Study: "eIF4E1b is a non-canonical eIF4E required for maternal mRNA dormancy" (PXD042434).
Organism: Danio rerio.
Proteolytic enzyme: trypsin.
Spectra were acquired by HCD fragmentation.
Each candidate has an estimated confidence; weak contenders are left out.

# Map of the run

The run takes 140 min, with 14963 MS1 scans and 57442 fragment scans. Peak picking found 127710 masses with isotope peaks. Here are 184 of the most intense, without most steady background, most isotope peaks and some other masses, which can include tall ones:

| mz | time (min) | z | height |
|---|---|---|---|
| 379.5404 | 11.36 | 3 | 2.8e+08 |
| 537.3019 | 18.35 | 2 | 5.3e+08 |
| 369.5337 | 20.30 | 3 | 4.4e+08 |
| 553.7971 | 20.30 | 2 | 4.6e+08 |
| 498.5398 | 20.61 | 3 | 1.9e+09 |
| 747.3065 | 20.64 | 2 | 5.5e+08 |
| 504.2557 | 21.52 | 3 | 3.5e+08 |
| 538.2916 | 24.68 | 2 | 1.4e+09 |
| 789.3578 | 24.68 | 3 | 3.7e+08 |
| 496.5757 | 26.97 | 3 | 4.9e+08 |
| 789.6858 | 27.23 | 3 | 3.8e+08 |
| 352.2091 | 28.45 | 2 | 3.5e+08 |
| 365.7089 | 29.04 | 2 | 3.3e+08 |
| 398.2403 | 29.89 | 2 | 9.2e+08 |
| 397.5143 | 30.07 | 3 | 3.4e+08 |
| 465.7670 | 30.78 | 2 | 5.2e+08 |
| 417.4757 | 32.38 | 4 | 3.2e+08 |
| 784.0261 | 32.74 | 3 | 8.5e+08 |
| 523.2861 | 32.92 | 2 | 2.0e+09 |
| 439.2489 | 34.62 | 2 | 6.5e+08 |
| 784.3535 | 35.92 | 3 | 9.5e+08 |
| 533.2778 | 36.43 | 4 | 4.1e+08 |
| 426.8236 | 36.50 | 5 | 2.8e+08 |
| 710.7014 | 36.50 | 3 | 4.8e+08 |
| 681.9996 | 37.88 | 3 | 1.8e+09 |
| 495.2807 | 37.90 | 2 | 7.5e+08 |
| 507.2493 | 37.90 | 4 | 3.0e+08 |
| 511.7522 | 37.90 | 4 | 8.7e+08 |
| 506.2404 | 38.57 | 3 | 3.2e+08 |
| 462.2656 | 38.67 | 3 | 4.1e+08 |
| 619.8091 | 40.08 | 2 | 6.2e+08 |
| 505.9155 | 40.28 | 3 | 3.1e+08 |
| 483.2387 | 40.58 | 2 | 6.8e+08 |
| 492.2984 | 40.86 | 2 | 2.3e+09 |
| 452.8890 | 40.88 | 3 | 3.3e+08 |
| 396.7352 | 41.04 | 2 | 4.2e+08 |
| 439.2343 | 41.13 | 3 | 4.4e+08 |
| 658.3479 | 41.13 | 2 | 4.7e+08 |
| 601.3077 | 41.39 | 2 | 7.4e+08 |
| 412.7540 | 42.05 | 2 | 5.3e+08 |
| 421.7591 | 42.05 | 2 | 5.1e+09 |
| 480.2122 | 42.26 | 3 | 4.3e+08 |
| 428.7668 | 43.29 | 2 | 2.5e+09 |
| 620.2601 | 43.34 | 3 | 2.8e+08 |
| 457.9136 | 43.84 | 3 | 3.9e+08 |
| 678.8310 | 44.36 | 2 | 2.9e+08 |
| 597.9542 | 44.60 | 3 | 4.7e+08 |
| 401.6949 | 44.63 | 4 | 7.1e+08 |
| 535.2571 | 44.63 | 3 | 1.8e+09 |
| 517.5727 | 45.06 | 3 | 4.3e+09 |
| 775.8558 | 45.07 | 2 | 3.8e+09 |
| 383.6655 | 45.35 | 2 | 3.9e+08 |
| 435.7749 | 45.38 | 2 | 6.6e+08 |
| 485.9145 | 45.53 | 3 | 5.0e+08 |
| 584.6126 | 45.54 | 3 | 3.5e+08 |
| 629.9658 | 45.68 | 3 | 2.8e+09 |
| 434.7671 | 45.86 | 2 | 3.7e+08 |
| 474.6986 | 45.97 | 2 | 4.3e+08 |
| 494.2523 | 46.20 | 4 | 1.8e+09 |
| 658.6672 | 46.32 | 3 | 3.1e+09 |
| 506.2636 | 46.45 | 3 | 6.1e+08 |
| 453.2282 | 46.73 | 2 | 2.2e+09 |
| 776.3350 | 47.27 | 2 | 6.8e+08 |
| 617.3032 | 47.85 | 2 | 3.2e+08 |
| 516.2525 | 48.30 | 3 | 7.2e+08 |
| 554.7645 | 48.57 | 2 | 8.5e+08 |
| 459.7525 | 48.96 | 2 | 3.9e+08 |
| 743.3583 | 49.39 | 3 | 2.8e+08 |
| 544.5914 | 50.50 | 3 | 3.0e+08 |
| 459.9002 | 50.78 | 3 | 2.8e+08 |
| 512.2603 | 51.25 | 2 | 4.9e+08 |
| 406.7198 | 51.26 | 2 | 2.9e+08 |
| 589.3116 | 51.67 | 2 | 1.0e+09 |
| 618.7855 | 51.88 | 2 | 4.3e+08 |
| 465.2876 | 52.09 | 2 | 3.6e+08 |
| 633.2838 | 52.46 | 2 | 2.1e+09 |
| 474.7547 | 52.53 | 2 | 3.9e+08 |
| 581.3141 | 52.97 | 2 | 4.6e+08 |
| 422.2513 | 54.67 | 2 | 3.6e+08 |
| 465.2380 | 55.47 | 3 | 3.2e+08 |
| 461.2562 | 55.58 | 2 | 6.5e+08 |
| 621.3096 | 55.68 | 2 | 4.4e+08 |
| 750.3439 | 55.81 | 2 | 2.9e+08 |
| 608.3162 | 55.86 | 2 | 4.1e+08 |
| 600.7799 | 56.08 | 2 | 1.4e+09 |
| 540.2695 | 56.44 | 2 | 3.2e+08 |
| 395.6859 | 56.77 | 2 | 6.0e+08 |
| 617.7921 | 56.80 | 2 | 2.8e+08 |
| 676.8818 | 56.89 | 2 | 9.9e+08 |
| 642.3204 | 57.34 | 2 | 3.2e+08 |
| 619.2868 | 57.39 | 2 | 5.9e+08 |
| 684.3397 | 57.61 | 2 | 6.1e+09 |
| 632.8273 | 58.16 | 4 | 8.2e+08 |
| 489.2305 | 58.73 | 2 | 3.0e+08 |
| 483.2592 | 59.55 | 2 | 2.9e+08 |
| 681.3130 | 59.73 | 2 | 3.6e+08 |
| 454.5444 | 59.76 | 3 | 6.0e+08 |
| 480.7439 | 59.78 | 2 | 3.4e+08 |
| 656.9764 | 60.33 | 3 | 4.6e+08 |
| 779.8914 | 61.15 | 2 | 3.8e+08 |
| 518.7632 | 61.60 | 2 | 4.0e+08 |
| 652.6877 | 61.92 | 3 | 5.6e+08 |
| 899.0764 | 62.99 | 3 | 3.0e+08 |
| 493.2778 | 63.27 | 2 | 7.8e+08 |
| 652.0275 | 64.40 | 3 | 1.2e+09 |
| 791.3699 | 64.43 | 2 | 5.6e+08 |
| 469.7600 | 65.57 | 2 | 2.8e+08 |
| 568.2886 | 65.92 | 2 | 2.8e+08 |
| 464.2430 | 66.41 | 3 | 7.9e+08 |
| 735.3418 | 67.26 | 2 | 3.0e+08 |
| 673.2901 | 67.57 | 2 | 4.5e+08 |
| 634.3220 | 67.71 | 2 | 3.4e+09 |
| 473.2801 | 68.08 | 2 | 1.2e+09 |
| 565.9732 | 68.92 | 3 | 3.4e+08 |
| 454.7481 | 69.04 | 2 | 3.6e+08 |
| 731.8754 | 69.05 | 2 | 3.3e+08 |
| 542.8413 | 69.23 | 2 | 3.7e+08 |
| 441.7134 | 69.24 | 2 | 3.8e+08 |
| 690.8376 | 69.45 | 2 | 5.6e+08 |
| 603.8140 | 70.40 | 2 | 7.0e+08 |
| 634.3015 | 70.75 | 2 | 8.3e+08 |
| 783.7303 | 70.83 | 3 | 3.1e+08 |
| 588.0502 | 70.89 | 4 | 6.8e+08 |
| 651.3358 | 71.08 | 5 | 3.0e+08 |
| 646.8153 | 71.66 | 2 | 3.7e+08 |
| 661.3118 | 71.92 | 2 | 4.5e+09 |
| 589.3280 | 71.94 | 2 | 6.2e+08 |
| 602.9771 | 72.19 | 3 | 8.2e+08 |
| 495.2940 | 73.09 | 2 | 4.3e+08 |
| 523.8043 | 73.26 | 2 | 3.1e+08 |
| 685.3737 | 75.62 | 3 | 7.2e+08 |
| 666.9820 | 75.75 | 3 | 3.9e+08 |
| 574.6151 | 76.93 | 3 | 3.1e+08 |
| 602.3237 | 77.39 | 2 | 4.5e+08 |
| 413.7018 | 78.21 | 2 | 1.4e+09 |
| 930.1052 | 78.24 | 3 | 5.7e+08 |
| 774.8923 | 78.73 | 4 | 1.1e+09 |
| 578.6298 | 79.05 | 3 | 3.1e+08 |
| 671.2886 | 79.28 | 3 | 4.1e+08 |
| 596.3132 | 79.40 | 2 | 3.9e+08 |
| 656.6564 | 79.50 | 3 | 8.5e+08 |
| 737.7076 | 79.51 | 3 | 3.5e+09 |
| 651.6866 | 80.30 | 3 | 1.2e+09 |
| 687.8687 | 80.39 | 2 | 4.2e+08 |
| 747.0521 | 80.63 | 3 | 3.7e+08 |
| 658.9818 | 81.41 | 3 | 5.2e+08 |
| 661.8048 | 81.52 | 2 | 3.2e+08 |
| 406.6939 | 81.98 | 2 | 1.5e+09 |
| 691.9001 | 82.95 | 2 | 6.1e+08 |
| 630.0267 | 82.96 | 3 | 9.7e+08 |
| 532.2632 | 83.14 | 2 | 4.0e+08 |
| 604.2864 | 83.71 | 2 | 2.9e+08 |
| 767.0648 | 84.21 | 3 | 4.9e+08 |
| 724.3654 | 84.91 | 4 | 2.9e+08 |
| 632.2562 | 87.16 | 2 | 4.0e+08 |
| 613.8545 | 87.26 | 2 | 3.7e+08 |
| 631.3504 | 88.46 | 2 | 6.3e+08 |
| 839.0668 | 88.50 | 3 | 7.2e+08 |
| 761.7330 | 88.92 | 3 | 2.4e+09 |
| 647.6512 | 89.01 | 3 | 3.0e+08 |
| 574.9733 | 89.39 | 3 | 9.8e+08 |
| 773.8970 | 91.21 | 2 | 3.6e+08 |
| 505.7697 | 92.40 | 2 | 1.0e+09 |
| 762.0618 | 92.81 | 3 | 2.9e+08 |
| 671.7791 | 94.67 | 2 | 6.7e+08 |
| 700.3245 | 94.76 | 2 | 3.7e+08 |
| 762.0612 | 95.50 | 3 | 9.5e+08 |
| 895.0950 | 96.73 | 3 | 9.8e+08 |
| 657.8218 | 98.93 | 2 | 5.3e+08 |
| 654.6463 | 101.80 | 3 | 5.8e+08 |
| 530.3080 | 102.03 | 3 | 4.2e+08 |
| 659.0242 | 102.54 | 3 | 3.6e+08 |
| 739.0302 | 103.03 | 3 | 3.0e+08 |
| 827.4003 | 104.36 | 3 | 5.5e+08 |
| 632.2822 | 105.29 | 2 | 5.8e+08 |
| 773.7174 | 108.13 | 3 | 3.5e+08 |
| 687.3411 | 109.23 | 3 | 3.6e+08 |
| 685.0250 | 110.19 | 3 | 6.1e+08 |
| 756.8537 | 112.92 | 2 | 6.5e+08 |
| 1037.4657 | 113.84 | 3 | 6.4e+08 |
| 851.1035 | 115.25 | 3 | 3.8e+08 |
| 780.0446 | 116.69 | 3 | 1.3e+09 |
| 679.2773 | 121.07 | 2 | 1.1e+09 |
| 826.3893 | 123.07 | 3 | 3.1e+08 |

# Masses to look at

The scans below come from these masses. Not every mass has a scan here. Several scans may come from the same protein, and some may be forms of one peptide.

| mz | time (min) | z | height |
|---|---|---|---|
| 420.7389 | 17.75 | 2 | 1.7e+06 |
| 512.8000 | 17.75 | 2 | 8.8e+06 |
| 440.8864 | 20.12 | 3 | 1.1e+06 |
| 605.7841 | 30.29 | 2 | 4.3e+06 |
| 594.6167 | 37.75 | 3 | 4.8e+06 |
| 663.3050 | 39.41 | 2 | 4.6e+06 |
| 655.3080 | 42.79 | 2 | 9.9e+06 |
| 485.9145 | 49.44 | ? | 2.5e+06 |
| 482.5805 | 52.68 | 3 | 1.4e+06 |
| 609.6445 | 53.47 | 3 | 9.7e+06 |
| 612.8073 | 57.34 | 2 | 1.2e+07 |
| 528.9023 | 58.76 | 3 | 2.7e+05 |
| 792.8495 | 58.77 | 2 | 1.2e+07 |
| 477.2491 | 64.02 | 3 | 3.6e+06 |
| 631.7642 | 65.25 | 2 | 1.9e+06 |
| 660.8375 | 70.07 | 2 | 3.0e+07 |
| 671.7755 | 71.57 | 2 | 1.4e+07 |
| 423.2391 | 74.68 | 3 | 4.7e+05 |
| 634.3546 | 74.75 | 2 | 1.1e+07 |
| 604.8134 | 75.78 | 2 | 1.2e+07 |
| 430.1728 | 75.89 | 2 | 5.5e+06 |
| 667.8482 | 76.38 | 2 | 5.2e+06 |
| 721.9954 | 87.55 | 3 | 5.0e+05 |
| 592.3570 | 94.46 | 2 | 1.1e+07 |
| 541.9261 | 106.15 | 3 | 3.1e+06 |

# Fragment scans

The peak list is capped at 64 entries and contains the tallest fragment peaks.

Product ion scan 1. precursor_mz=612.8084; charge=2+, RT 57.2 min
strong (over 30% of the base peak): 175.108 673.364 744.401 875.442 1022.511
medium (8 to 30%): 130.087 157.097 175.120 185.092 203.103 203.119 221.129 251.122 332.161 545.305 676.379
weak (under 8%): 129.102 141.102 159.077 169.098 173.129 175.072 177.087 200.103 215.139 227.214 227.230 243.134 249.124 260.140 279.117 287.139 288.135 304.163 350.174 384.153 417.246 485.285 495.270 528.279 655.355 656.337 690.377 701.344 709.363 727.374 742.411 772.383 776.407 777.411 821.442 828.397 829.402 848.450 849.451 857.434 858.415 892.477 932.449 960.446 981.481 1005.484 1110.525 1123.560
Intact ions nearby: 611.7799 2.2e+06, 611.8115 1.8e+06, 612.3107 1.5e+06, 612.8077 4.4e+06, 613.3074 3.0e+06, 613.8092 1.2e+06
ID: TTFMAQQLER [0.99]
Peaks accounted for:
175.11: a2
175.12: y1
185.09: b2-H2O
200.10: internal AQ
203.10: b2
215.14: internal LE-CO
221.13: internal TF-CO
243.13: internal LE
249.12: internal TF
251.12: internal FM-CO
279.12: internal FM
287.14: y2-NH3
304.16: y2
332.16: b3-H2O
350.17: b3
417.25: y3
528.28: y4-NH3
545.31: y4
655.36: y5-H2O
656.34: y5-NH3
673.36: y5
727.37: y6-NH3
744.40: y6
857.43: y7-H2O
858.42: y7-NH3
875.44: y7
1005.48: y8-NH3
1022.51: y8
1123.56: y9

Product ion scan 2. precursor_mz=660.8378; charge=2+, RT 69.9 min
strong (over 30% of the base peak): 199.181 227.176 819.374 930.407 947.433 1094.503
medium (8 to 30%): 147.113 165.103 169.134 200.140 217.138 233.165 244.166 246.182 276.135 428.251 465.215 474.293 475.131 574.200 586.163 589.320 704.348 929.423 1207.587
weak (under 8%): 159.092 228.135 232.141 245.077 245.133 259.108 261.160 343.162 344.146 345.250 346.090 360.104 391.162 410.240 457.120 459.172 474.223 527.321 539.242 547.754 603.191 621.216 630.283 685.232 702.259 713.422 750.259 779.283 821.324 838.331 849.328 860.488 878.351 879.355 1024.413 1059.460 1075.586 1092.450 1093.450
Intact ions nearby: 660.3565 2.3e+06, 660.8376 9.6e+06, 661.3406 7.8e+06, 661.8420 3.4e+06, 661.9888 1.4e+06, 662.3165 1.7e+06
ID: ILFQDDDEVVK [0.99]
Peaks accounted for:
147.11: y1
199.18: a2
227.18: b2
233.17: internal LF-CO
245.08: internal DE
246.18: y2
261.16: internal LF
276.14: internal FQ
344.15: internal DEV
345.25: y3
346.09: internal DDD
360.10: internal DDE
391.16: internal FQD
459.17: internal DDEV
465.22: y8-H2O^2
474.22: y8^2
474.29: y4
475.13: internal DDDE
539.24: y9-NH3^2
547.75: y9^2
589.32: y5
704.35: y6
819.37: y7
929.42: y8-H2O
930.41: y8-NH3
947.43: y8
1094.50: y9
1207.59: y10

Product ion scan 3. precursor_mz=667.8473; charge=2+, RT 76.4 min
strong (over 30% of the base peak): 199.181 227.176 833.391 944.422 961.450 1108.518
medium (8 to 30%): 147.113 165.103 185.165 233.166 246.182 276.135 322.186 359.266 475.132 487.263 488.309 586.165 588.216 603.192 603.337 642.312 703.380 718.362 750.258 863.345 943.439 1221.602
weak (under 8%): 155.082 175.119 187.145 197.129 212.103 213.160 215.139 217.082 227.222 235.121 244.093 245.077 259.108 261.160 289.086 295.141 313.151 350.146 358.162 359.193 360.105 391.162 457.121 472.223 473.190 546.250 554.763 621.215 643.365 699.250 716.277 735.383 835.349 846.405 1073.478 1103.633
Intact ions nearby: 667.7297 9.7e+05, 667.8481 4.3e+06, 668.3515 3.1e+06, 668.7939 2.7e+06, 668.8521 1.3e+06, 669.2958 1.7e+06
ID: ILFQDDDEIVK [0.99]
Peaks accounted for:
147.11: y1
185.17: internal IV-CO
199.18: a2
213.16: internal IV
217.08: internal DE-CO
227.18: b2
233.17: internal LF-CO
244.09: internal QD
245.08: internal DE
246.18: y2
261.16: internal LF
276.14: internal FQ
358.16: internal DEI
359.27: y3
360.11: internal DDE
391.16: internal FQD
472.22: y8-H2O^2
473.19: internal DDEI
475.13: internal DDDE
488.31: y4
546.25: y9-NH3^2
554.76: y9^2
603.34: y5
718.36: y6
833.39: y7
943.44: y8-H2O
944.42: y8-NH3
961.45: y8
1108.52: y9
1221.60: y10

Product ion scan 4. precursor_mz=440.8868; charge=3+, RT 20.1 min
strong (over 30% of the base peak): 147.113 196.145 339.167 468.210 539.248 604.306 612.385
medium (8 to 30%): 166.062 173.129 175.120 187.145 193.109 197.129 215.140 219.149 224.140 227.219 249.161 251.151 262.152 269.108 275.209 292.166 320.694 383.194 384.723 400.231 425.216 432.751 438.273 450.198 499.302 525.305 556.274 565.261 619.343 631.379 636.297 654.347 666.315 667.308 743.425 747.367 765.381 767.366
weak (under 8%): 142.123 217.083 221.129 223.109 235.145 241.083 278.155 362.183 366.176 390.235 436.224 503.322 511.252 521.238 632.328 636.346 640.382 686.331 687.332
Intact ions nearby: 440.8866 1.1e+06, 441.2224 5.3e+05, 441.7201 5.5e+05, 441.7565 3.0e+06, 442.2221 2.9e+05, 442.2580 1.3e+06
ID: QLDE[Dehydrated]AQESYKK [0.50]; or QLD[Dehydrated]EAQESYKK [0.40]
These differ only in where the modification sits.
Peaks accounted for under the best match:
147.11: y1
217.08: internal ES
224.14: b2-H2O
275.21: y2
292.17: internal YK
339.17: b3-H2O
383.19: y6-NH3^2
438.27: y3
450.20: b4-H2O
468.21: b4
511.25: a5
521.24: b5-H2O
525.31: y4
539.25: b5
654.35: y5
667.31: b6
765.38: y6-NH3

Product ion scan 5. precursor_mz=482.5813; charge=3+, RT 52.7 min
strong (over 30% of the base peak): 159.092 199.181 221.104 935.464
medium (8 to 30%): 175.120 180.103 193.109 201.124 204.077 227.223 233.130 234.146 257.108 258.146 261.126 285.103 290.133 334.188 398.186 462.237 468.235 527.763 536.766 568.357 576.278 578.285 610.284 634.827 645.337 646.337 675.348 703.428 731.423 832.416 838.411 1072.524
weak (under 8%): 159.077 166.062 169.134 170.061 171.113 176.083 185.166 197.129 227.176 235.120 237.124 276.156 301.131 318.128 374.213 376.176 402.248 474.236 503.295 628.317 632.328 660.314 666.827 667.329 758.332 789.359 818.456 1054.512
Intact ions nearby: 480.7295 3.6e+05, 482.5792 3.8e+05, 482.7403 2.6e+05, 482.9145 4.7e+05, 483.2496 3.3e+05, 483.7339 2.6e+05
ID: LIM[Oxidation]HPYVNWEK [0.99]
Peaks accounted for:
159.09: imm. W
199.18: a2
227.18: b2
235.12: internal HP
257.11: internal M[Oxidation]H-CO
258.15: y2-H2O
261.13: internal IM[Oxidation]
276.16: y2
285.10: internal M[Oxidation]H
301.13: internal NW
374.21: b3
398.19: internal IM[Oxidation]H
462.24: y3
468.24: y7^2
474.24: internal PYVN
527.76: y8-H2O^2
536.77: y8^2
576.28: y4
578.29: y9-CH4SO^2
610.28: y9^2
634.83: y10-CH4SO^2
660.31: internal PYVNW
666.83: y10^2
667.33: y10^2 iso1
675.35: y5
789.36: internal PYVNWE
838.41: y6
935.46: y7
1054.51: y8-H2O
1072.52: y8

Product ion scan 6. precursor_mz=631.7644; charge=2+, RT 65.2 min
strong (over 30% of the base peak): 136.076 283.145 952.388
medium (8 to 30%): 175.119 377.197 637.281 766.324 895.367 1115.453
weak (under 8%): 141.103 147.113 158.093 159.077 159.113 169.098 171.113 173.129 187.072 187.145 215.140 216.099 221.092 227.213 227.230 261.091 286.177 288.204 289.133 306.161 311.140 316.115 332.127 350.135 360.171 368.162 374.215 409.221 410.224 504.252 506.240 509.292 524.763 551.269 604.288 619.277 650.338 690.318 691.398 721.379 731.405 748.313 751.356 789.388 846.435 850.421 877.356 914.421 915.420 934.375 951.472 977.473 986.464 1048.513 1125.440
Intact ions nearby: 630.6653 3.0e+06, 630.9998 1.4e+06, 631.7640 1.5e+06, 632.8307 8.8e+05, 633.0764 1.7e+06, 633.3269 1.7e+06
ID: FYGEEMEAMR [0.99]
Peaks accounted for:
136.08: imm. Y
158.09: y1-NH3
159.08: internal GE-CO
175.12: y1
187.07: internal GE
221.09: internal YG
261.09: internal EM
283.15: a2
289.13: y2-NH3
306.16: y2
311.14: b2
316.12: internal GEE
332.13: internal MEA
350.14: internal YGE
360.17: y3-NH3
368.16: b3
377.20: y3
506.24: y4
637.28: y5
748.31: y6-H2O
766.32: y6
877.36: y7-H2O
895.37: y7
934.38: y8-H2O
952.39: y8
1115.45: y9

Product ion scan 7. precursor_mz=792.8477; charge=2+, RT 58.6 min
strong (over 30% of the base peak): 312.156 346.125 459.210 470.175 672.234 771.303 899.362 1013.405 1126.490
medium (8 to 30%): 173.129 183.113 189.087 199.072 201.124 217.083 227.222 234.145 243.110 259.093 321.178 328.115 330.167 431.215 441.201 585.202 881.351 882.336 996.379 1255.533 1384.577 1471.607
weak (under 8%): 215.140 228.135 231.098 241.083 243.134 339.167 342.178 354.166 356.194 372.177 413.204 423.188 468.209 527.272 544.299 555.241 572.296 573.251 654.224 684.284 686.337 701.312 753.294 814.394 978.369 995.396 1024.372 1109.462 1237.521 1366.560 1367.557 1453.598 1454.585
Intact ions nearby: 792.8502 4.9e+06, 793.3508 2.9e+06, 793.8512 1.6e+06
ID: ISEELNQVSDC[+45.9877]SSK [0.90]
Peaks accounted for:
173.13: a2
183.11: b2-H2O
189.09: internal SE-CO
199.07: internal SE-H2O
201.12: b2
215.14: internal EL-CO
217.08: internal SE
228.14: internal LN
231.10: internal EE-CO
234.15: y2
241.08: internal EE-H2O
243.11: internal NQ
243.13: internal EL
259.09: internal EE
312.16: b3-H2O
321.18: y3
328.12: internal SEE-H2O
330.17: b3
342.18: internal NQV
346.13: internal SEE
354.17: internal EEL-H2O
356.19: internal LNQ
372.18: internal EEL
431.22: a4
441.20: b4-H2O
459.21: b4
470.18: y4
544.30: a5
555.24: y10-NH3^2
572.30: b5
585.20: y5
654.22: y6-H2O
672.23: y6
684.28: y12-NH3^2
686.34: b6
753.29: y7-H2O
771.30: y7
814.39: b7
881.35: y8-H2O
882.34: y8-NH3
899.36: y8
995.40: y9-H2O
996.38: y9-NH3
1013.41: y9
1109.46: y10-NH3
1126.49: y10
1237.52: y11-H2O
1255.53: y11
1366.56: y12-H2O
1367.56: y12-NH3
1384.58: y12
1453.60: y13-H2O
1454.59: y13-NH3
1471.61: y13

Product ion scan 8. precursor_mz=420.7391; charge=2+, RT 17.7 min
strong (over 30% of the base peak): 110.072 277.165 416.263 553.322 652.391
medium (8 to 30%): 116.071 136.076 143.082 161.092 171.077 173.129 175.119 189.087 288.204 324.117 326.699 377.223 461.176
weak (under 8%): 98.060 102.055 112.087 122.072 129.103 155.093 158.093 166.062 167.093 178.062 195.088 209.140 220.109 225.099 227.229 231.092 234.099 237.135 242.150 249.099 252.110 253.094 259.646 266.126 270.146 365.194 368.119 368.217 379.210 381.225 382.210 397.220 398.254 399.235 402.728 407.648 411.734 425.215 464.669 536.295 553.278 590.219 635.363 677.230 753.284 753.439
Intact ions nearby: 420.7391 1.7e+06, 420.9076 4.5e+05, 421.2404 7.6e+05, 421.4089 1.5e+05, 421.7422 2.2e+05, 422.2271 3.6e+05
ID: STVHQIR [0.99]
Peaks accounted for:
110.07: imm. H
112.09: imm. R-NH3
158.09: y1-NH3
161.09: a2
171.08: b2-H2O
175.12: y1
189.09: b2
209.14: internal VH-CO
237.14: internal VH
242.15: internal QI
266.13: internal HQ
270.15: b3-H2O
277.17: y4^2
288.20: y2
326.70: y5^2
365.19: internal VHQ
368.22: y6-H2O^2
377.22: y6^2
379.21: internal HQI
397.22: a4
398.25: y3-H2O
399.24: y3-NH3
411.73: precursor-H2O^2
416.26: y3
425.22: b4
536.30: y4-NH3
553.28: b5
553.32: y4
635.36: y5-NH3
652.39: y5
753.44: y6

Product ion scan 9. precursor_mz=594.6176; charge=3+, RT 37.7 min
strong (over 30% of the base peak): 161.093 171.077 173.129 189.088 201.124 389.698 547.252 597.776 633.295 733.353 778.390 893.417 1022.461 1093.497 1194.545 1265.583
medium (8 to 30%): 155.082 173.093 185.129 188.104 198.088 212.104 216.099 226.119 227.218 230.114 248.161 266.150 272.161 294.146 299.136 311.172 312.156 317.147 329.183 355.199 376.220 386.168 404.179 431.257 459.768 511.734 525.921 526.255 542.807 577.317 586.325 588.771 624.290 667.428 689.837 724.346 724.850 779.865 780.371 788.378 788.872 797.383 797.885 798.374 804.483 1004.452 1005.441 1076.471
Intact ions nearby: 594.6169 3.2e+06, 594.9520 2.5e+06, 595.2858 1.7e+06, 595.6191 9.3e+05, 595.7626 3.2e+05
ID: STQSLATAEDMRDQTK [0.99]
Peaks accounted for:
155.08: internal AT-H2O
161.09: a2
171.08: b2-H2O
173.09: internal AT
173.13: internal SL-CO
185.13: internal LA
188.10: internal QS-CO
189.09: b2
198.09: internal QS-H2O
201.12: internal SL
212.10: internal TQ-H2O
216.10: internal QS
230.11: internal TQ
248.16: y2
272.16: internal SLA
299.14: b3-H2O
311.17: internal QSL-H2O
317.15: b3
329.18: internal QSL
376.22: y3
386.17: b4-H2O
389.70: y6^2
404.18: b4
511.73: y8^2
547.25: y9^2
588.77: y10-H2O^2
597.78: y10^2
624.29: y11-H2O^2
633.30: y11^2
689.84: y12^2
724.35: y13-H2O^2
724.85: y13-H2O^2 iso1
733.35: y13^2
778.39: y6
788.38: y14-H2O^2
788.87: y14-NH3^2
797.38: y14^2
797.89: y14^2 iso1
893.42: y7
1004.45: b10
1005.44: y8-NH3
1022.46: y8
1076.47: y9-NH3
1093.50: y9
1194.55: y10
1265.58: y11

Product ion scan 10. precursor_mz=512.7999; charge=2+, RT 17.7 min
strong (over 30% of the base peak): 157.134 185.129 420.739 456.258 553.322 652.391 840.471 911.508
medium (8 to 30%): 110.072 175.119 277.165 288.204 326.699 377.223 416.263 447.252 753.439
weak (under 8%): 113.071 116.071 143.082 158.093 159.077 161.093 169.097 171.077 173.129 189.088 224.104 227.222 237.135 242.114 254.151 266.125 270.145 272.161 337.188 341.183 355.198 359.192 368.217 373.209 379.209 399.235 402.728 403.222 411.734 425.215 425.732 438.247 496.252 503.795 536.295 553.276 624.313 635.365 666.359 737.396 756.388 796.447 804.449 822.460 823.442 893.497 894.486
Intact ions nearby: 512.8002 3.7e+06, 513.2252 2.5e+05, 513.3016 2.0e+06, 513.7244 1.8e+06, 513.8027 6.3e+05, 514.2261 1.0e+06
Relative to scan 8, the neutral mass is about 184.12 Da heavier. The two peak together, so the shorter may have broken off the longer in the ion source. The peaks in common include that scan's y2, y3, y4, y4^2, y5, y5^2, y6 and y6^2. Moved by the same mass: that scan's b2 to 373.21 (b4 here), b5 to 737.40 (b7 here).
ID: IASTVHQIR [0.99]
Peaks accounted for:
110.07: imm. H
157.13: a2
158.09: y1-NH3
159.08: internal AS
161.09: internal ST-CO
171.08: internal ST-H2O
175.12: y1
185.13: b2
189.09: internal ST
237.14: internal VH
254.15: b3-H2O
266.13: internal HQ
272.16: b3
277.17: y4^2
288.20: y2
326.70: y5^2
355.20: b4-H2O
359.19: internal ASTV
368.22: y6-H2O^2
373.21: b4
377.22: y6^2
379.21: internal HQI
399.24: y3-NH3
411.73: y7-H2O^2
416.26: y3
420.74: y7^2
425.22: internal STVH
447.25: y8-H2O^2
456.26: y8^2
503.80: precursor-H2O^2
536.30: y4-NH3
553.32: y4
635.37: y5-NH3
652.39: y5
737.40: b7
753.44: y6
822.46: y7-H2O
823.44: y7-NH3
840.47: y7
893.50: y8-H2O
894.49: y8-NH3
911.51: y8

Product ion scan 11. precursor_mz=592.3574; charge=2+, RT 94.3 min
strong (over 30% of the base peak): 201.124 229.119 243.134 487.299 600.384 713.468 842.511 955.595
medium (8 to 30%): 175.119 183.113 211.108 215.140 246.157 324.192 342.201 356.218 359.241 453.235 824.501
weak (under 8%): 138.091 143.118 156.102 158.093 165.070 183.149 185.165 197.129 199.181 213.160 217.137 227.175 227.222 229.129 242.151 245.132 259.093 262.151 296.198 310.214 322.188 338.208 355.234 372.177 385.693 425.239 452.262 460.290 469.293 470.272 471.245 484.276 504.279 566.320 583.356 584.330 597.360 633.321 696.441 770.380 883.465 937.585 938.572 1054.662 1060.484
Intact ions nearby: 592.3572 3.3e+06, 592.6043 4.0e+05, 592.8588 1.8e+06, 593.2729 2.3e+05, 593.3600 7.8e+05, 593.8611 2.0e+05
ID: EVLELIQLAR [0.99]
Peaks accounted for:
158.09: y1-NH3
175.12: y1
185.17: internal VL-CO
199.18: internal LI-CO
201.12: a2
211.11: b2-H2O
213.16: internal VL
215.14: internal LE-CO
227.18: internal LI
229.12: b2
229.13: y2-NH3
242.15: internal IQ
243.13: internal LE
246.16: y2
324.19: b3-H2O
338.21: internal LEL-H2O
342.20: b3
355.23: internal LIQ
356.22: internal LEL
359.24: y3
453.24: b4-H2O
469.29: y8-H2O^2
470.27: y4-NH3
471.25: b4
484.28: internal ELIQ
487.30: y4
566.32: b5-H2O
583.36: precursor-H2O^2
584.33: b5
600.38: y5
696.44: y6-NH3
713.47: y6
824.50: y7-H2O
842.51: y7
937.59: y8-H2O
955.60: y8
1054.66: y9
Probable co-eluting peptide: M[Oxidation]QEMEEVLHELESR (3+), giving y2 262.15, y4 504.28, y5 633.32, y6 770.38, y7 883.47

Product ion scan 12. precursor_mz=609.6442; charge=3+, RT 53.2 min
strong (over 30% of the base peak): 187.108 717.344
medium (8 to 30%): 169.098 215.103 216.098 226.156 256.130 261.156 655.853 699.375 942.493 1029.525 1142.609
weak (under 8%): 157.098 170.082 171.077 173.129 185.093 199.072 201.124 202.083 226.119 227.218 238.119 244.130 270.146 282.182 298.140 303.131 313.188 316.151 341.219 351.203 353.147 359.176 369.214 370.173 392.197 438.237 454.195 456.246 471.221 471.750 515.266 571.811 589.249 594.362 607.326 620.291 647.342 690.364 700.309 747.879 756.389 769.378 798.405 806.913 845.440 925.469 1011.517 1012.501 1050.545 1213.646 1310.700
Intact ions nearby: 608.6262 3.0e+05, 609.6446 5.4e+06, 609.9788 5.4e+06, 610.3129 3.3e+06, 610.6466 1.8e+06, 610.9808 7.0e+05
ID: DVTNSPAISPKPPMMNK [0.99]
Peaks accounted for:
157.10: internal SP-CO
169.10: internal PA
173.13: internal VT-CO
185.09: internal SP
187.11: a2
201.12: internal VT
202.08: internal NS
215.10: b2
216.10: internal TN
226.16: internal PK
238.12: internal SPA-H2O
244.13: y2-NH3
256.13: internal SPA
261.16: y2
282.18: internal PAI
298.14: b3-H2O
303.13: internal TNS
313.19: internal SPK
316.15: b3
359.18: y6^2
369.21: internal SPAI
370.17: internal NSPA
392.20: y3
471.75: y8^2
515.27: y9^2
571.81: y10^2
594.36: internal PAISPK
607.33: y11^2
620.29: y5
647.34: y12-NH3^2
655.85: y12^2
690.36: y13-H2O^2
699.38: y13^2
717.34: y6
747.88: y14-NH3^2
756.39: y14^2
798.41: b8
806.91: y15^2
845.44: y7
925.47: y8-NH3
942.49: y8
1011.52: y9-H2O
1012.50: y9-NH3
1029.53: y9
1142.61: y10
1213.65: y11
1310.70: y12

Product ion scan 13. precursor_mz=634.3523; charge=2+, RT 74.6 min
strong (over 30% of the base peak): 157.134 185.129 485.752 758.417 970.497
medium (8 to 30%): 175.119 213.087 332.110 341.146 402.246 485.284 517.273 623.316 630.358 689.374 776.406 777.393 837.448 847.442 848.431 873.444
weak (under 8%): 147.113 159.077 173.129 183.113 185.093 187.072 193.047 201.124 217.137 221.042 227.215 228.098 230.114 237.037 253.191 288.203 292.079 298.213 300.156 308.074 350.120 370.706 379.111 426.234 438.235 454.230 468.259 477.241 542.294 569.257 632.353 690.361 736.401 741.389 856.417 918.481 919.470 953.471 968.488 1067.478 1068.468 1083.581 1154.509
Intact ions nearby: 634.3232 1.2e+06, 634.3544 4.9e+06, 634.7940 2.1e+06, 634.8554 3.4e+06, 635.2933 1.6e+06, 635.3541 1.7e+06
ID: ALLPDQIDNIR [0.99]
Peaks accounted for:
157.13: a2
175.12: y1
185.09: internal PD-CO
185.13: b2
213.09: internal PD
288.20: y2
298.21: b3
341.15: internal PDQ
370.71: y6-H2O^2
402.25: y3
454.23: internal LPDQ
477.24: y8-NH3^2
485.75: y8^2
517.27: y4
542.29: y9^2
569.26: internal PDQID
630.36: y5
741.39: y6-NH3
758.42: y6
856.42: y7-NH3
873.44: y7
953.47: y8-NH3
970.50: y8
1083.58: y9
Probable co-eluting peptide: DAIMTIGQQYK (2+), giving y1 147.11, b2 187.07, b3 300.16, y3 438.24, y5 623.32, y6 736.40, y7 837.45, y8 968.49

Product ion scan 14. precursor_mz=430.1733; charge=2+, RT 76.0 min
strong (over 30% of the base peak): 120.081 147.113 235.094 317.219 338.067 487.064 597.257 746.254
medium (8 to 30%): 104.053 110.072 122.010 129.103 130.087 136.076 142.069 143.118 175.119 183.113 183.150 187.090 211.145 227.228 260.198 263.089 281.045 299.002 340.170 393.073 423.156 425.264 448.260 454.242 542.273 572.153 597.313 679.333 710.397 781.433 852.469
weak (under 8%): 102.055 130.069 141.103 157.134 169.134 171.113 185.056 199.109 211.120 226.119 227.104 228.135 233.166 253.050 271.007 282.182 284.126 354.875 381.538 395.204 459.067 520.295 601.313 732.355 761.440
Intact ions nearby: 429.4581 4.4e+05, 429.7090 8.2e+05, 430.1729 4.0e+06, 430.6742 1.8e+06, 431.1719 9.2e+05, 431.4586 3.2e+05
ID: LC[+45.9877]C[+45.9877]MGIK [0.90]
Peaks accounted for:
104.05: imm. M
129.10: y1-H2O
130.09: y1-NH3
147.11: y1
235.09: a2
260.20: y2
263.09: b2
317.22: y3
338.07: internal C[+45.9877]MG
448.26: y4
487.06: internal C[+45.9877]C[+45.9877]MG
597.26: y5
746.25: y6

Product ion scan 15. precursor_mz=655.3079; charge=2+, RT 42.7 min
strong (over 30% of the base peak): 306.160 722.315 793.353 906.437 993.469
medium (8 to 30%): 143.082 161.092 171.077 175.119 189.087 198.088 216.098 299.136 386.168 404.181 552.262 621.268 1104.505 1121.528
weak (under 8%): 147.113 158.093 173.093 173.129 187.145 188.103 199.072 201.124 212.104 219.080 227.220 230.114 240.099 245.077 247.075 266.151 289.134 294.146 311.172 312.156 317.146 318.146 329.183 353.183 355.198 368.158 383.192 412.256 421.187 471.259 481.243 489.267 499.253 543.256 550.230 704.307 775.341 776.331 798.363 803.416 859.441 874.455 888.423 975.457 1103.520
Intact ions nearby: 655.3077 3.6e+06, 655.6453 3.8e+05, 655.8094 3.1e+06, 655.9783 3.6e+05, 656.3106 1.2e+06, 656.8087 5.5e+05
Compared with scan 9, the neutral mass is about 472.23 Da lighter. The peaks in common include that scan's b2, b3 and b4. Moved by the same mass: that scan's y6 to 306.16 (y2 here), y7 to 421.19 (y3 here), y8 to 550.23 (y4 here), y9 to 621.27 (y5 here), y10 to 722.32 (y6 here).
ID: STQSLATAEDMR [0.99]
Peaks accounted for:
158.09: y1-NH3
161.09: a2
171.08: b2-H2O
173.09: internal AT
173.13: internal SL-CO
175.12: y1
188.10: internal QS-CO
189.09: b2
198.09: internal QS-H2O
201.12: internal SL
212.10: internal TQ-H2O
216.10: internal QS
219.08: internal DM-CO
230.11: internal TQ
245.08: internal ED
247.08: internal DM
289.13: y2-NH3
299.14: b3-H2O
306.16: y2
311.17: internal QSL-H2O
317.15: b3
329.18: internal QSL
386.17: b4-H2O
404.18: b4
421.19: y3
499.25: b5-H2O
550.23: y4
552.26: y10-H2O^2
621.27: y5
704.31: y6-H2O
722.32: y6
775.34: y7-H2O
776.33: y7-NH3
793.35: y7
888.42: y8-H2O
906.44: y8
975.46: y9-H2O
993.47: y9
1103.52: y10-H2O
1104.51: y10-NH3
1121.53: y10

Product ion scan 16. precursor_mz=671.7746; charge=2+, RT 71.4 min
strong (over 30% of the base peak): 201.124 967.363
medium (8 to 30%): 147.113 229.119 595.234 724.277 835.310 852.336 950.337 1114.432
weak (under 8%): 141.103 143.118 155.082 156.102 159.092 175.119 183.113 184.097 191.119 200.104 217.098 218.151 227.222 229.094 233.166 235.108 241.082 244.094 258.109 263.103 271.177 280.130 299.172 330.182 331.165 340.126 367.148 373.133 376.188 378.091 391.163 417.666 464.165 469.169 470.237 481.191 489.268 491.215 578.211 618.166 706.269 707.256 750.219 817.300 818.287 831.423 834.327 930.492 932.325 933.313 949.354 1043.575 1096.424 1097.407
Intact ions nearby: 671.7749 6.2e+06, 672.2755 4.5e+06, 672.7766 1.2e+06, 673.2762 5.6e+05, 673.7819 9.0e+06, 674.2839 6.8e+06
ID: DLFDQENNC[+45.9877]AK [0.90]
Peaks accounted for:
147.11: y1
201.12: a2
218.15: y2
229.09: internal NN
229.12: b2
235.11: internal FD-CO
244.09: internal DQ
258.11: internal QE
263.10: internal FD
367.15: y3
373.13: internal DQE
376.19: b3
378.09: internal NNC[+45.9877]
391.16: internal FDQ
417.67: y7-H2O^2
464.17: y4-NH3
481.19: y4
491.22: b4
578.21: y5-NH3
595.23: y5
706.27: y6-H2O
707.26: y6-NH3
724.28: y6
834.33: y7-H2O
835.31: y7-NH3
852.34: y7
949.35: y8-H2O
950.34: y8-NH3
967.36: y8
1096.42: y9-H2O
1097.41: y9-NH3
1114.43: y9

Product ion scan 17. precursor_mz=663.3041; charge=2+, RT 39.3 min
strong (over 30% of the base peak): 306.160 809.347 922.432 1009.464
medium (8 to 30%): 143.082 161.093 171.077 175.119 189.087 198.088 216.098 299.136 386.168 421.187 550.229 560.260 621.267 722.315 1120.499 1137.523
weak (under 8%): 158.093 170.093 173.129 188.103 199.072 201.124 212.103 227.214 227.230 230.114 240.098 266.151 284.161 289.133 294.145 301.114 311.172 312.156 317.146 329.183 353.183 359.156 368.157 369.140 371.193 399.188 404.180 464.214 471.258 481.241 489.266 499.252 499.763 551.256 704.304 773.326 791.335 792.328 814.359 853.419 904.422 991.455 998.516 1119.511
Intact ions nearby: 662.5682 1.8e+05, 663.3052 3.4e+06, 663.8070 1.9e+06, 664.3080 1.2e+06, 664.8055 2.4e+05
Compared with scan 15, this peptide measures about 15.99 Da heavier. The peaks in common include scan 15's b2, b3, b4 and y1. Shifted by that mass: that scan's y7 to 809.35, y8 to 922.43, y9 to 1009.46, y10 to 1137.52.
ID: STQSLATAEDM[Oxidation]R [0.90]
Peaks accounted for:
158.09: y1-NH3
161.09: a2
171.08: b2-H2O
173.13: internal SL-CO
175.12: y1
188.10: internal QS-CO
189.09: b2
198.09: internal QS-H2O
201.12: internal SL
212.10: internal TQ-H2O
216.10: internal QS
230.11: internal TQ
299.14: b3-H2O
311.17: internal QSL-H2O
317.15: b3
329.18: internal QSL
386.17: b4-H2O
404.18: b4
499.25: b5-H2O
560.26: y10-H2O^2
791.34: y7-H2O
792.33: y7-NH3
809.35: y7
904.42: y8-H2O
922.43: y8
991.46: y9-H2O
1009.46: y9
1119.51: y10-H2O
1120.50: y10-NH3
1137.52: y10

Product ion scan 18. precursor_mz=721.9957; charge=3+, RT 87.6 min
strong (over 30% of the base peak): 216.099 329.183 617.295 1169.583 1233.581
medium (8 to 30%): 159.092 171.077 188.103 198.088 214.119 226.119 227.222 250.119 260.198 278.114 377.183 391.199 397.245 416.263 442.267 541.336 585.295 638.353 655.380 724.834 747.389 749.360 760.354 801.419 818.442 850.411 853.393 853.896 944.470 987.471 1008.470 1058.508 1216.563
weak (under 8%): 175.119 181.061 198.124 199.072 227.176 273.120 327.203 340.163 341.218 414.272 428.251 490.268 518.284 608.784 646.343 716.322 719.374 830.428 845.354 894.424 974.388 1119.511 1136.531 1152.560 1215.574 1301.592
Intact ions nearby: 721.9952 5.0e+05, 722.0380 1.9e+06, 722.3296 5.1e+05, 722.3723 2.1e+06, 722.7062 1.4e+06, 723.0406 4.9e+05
ID: NTGWWAFNEAHTSMDQIR [0.99]
Peaks accounted for:
159.09: imm. W
175.12: y1
188.10: a2
198.09: b2-H2O
199.07: b2-NH3
216.10: b2
273.12: b3
416.26: y3
716.32: b6
724.83: y12^2
749.36: y6
760.35: y13^2
850.41: y7
853.39: y14^2
853.90: y14^2 iso1
987.47: y8
1058.51: y9
1301.59: y11

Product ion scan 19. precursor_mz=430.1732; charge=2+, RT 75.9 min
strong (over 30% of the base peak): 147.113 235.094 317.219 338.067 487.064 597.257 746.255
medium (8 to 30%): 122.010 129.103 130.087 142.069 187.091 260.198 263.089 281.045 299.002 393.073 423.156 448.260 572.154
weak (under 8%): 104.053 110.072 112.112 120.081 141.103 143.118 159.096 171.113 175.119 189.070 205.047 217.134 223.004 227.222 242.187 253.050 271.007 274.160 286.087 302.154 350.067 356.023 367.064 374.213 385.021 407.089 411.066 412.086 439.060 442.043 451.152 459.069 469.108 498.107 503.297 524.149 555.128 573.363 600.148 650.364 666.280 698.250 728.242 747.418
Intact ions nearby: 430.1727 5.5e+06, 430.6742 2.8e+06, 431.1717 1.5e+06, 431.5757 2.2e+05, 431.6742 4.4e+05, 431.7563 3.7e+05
Same precursor as scan 14 and at about the same time. The peaks in common include that scan's b2, y1, y2, y3, y4, y5 and y6.
ID: LC[+45.9877]C[+45.9877]MGIK [0.90]
Peaks accounted for:
104.05: imm. M
129.10: y1-H2O
130.09: y1-NH3
143.12: internal GI-CO
147.11: y1
171.11: internal GI
189.07: internal MG
235.09: a2
242.19: y2-H2O
253.05: internal C[+45.9877]M-CO
260.20: y2
263.09: b2
271.01: internal C[+45.9877]C[+45.9877]-CO
281.05: internal C[+45.9877]M
299.00: internal C[+45.9877]C[+45.9877]
302.15: internal MGI
317.22: y3
338.07: internal C[+45.9877]MG
412.09: b3
448.26: y4
451.15: internal C[+45.9877]MGI
487.06: internal C[+45.9877]C[+45.9877]MG
572.15: a5
597.26: y5
600.15: b5
746.26: y6

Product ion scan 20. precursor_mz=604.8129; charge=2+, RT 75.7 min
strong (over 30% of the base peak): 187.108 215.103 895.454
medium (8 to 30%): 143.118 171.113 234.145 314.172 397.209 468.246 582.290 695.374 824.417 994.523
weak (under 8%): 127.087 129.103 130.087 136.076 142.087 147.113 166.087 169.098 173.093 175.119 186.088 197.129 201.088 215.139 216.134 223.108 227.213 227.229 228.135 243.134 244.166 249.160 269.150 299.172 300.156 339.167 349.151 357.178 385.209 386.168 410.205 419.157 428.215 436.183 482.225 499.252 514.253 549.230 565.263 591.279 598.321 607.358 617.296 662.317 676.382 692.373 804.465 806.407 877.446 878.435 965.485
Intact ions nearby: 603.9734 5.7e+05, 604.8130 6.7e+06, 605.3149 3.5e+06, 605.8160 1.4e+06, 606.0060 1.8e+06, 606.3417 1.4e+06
ID: DVVAEINAYSK [0.99]
Peaks accounted for:
129.10: y1-H2O
130.09: y1-NH3
136.08: imm. Y
143.12: internal VA-CO
147.11: y1
171.11: internal VA
173.09: internal AE-CO
186.09: internal NA
187.11: a2
201.09: internal AE
215.10: b2
215.14: internal EI-CO
216.13: y2-H2O
228.14: internal IN
234.15: y2
243.13: internal EI
299.17: internal INA
300.16: internal VAE
314.17: b3
339.17: internal EIN-H2O
349.15: internal NAY
357.18: internal EIN
385.21: b4
397.21: y3
428.22: internal AEIN
436.18: internal NAYS
468.25: y4
514.25: b5
565.26: y5-NH3
582.29: y5
695.37: y6
806.41: y7-H2O
824.42: y7
877.45: y8-H2O
878.44: y8-NH3
895.45: y8
994.52: y9

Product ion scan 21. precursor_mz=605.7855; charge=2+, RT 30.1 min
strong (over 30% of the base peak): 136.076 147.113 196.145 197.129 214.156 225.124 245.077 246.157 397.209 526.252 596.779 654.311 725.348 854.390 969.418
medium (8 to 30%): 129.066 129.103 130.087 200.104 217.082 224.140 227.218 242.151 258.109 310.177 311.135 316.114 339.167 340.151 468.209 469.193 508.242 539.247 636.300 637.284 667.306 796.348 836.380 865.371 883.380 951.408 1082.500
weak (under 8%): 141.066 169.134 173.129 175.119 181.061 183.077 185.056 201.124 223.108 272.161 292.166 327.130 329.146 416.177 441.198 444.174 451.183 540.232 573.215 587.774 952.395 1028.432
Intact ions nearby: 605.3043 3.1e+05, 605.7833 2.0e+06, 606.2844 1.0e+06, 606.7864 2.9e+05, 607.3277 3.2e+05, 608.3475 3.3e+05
ID: QLDEAQESYK [0.99]
Peaks accounted for:
129.10: y1-H2O
130.09: y1-NH3
136.08: imm. Y
147.11: y1
200.10: internal AQ
214.16: a2
217.08: internal ES
224.14: b2-H2O
225.12: b2-NH3
242.15: b2
245.08: internal DE
258.11: internal QE
292.17: y2-H2O
310.18: y2
311.14: internal EAQ-H2O
316.11: internal DEA
329.15: internal EAQ
339.17: b3-H2O
340.15: b3-NH3
397.21: y3
416.18: internal AQES
444.17: internal DEAQ
468.21: b4-H2O
469.19: b4-NH3
508.24: y4-H2O
526.25: y4
539.25: b5-H2O
540.23: b5-NH3
596.78: precursor-H2O^2
636.30: y5-H2O
637.28: y5-NH3
654.31: y5
667.31: b6-H2O
725.35: y6
796.35: b7-H2O
836.38: y7-H2O
854.39: y7
883.38: b8-H2O
951.41: y8-H2O
952.40: y8-NH3
969.42: y8
1082.50: y9

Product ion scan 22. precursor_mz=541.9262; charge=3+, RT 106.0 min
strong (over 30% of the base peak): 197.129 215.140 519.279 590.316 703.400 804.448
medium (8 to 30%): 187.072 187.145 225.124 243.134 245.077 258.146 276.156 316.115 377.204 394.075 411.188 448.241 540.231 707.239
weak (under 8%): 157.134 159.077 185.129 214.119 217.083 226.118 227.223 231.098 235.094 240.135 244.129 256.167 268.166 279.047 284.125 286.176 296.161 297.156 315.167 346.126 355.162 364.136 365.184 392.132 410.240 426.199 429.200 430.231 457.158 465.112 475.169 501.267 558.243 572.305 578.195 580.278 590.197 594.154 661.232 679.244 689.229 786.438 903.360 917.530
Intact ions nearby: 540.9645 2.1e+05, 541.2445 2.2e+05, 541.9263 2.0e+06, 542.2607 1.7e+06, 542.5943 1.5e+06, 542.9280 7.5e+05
ID: EIADEC[+45.9877]LTLAAATEK [0.90]
Peaks accounted for:
157.13: internal IA-CO
159.08: internal AD-CO
185.13: internal IA
187.07: internal AD
214.12: internal AAA
215.14: a2
217.08: internal DE-CO
225.12: b2-H2O
226.12: internal AAT-H2O
231.10: internal TE
243.13: b2
244.13: internal AAT
245.08: internal DE
256.17: internal LAA
258.15: y2-H2O
276.16: y2
279.05: internal EC[+45.9877]
286.18: a3
296.16: b3-H2O
315.17: internal AAAT
316.12: internal ADE
346.13: internal C[+45.9877]LT-H2O
364.14: internal C[+45.9877]LT
377.20: y3
392.13: internal EC[+45.9877]L
394.08: internal DEC[+45.9877]
411.19: b4-H2O
429.20: b4
430.23: y4-H2O
448.24: y4
465.11: internal ADEC[+45.9877]
501.27: y5-H2O
519.28: y5
540.23: b5-H2O
558.24: b5
572.31: y6-H2O
590.32: y6
679.24: a6
689.23: b6-H2O
703.40: y7
707.24: b6
786.44: y8-H2O
804.45: y8
903.36: b8-H2O
917.53: y9

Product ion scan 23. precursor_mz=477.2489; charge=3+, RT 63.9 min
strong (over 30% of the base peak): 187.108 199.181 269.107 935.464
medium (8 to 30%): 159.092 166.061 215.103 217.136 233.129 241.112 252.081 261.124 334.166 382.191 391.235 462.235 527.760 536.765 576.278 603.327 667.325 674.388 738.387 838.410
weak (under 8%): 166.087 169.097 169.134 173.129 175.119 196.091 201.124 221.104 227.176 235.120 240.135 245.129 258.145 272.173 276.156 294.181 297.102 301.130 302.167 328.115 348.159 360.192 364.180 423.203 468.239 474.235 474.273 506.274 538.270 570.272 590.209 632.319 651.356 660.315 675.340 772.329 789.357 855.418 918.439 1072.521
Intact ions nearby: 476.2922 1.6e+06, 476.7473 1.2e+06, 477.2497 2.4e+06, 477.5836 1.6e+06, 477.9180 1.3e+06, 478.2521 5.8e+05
Against scan 5, the neutral mass is about 16.00 Da lighter. Recurring here: scan 5's y3, y4, y5, y6, y7, y7^2, y8 and y8^2.
ID: LIMHPYVNWEK [0.99]
Peaks accounted for:
159.09: imm. W
199.18: a2
227.18: b2
258.15: y2-H2O
276.16: y2
360.19: internal PYV
382.19: internal IMH
462.24: y3
468.24: y7^2
474.24: internal PYVN
527.76: y8-H2O^2
536.77: y8^2
576.28: y4
660.32: internal PYVNW
675.34: y5
789.36: internal PYVNWE
838.41: y6
918.44: y7-NH3
935.46: y7
1072.52: y8

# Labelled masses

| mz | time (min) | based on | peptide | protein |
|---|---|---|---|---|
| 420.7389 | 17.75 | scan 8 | STVHQIR | Uncharacterized protein LOC553299 (F1QY25) |
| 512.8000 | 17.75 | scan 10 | IASTVHQIR | Uncharacterized protein LOC553299 (F1QY25) |
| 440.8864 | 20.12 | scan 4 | QLDE[Dehydrated]AQESYKK (site uncertain) | Uncharacterized protein LOC553299 (F1QY25) |
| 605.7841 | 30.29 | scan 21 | QLDEAQESYK | Uncharacterized protein LOC553299 (F1QY25) |
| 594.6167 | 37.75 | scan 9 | STQSLATAEDMRDQTK | Uncharacterized protein LOC553299 (F1QY25) |
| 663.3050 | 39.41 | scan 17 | STQSLATAEDM[Oxidation]R | Uncharacterized protein LOC553299 (F1QY25) |
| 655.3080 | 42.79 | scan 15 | STQSLATAEDMR | Uncharacterized protein LOC553299 (F1QY25) |
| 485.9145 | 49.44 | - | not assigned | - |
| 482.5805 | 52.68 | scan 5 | LIM[Oxidation]HPYVNWEK | Uncharacterized protein LOC553299 (F1QY25) |
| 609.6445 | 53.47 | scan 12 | DVTNSPAISPKPPMMNK | Uncharacterized protein LOC553299 (F1QY25) |
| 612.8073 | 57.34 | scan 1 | TTFMAQQLER | Uncharacterized protein LOC553299 (F1QY25) |
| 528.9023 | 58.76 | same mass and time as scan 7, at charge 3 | ISEELNQVSDC[+45.9877]SSK | Uncharacterized protein LOC553299 (F1QY25) |
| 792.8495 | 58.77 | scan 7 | ISEELNQVSDC[+45.9877]SSK | Uncharacterized protein LOC553299 (F1QY25) |
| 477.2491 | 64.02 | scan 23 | LIMHPYVNWEK | Uncharacterized protein LOC553299 (F1QY25) |
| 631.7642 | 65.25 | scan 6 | FYGEEMEAMR | Uncharacterized protein LOC553299 (F1QY25) |
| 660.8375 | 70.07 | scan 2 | ILFQDDDEVVK | Uncharacterized protein LOC553299 (F1QY25) |
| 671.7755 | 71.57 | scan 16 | DLFDQENNC[+45.9877]AK | Uncharacterized protein LOC553299 (F1QY25) |
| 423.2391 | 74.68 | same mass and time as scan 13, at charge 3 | ALLPDQIDNIR | Uncharacterized protein LOC553299 (F1QY25) |
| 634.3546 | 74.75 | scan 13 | ALLPDQIDNIR | Uncharacterized protein LOC553299 (F1QY25) |
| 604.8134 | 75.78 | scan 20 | DVVAEINAYSK | Uncharacterized protein LOC553299 (F1QY25) |
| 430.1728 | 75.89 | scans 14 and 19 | LC[+45.9877]C[+45.9877]MGIK | Uncharacterized protein LOC553299 (F1QY25) |
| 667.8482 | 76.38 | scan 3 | ILFQDDDEIVK | a variant or close relative of Uncharacterized protein LOC553299 (F1QY25) |
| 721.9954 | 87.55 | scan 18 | NTGWWAFNEAHTSMDQIR | a variant or close relative of Uncharacterized protein LOC553299 (F1QY25) |
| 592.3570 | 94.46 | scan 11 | EVLELIQLAR | Uncharacterized protein LOC553299 (F1QY25) |
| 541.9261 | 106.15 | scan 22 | EIADEC[+45.9877]LTLAAATEK | Uncharacterized protein LOC553299 (F1QY25) |

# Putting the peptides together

- Scans 1, 2, 3, 4, 5, 6, 7, 8, 9, 10, 11, 12, 13, 14, 15, 16, 17, 18, 19, 20, 21, 22 and 23: 20 peptides of Uncharacterized protein LOC553299 (im:7160392, F1QY25) or of its close relatives.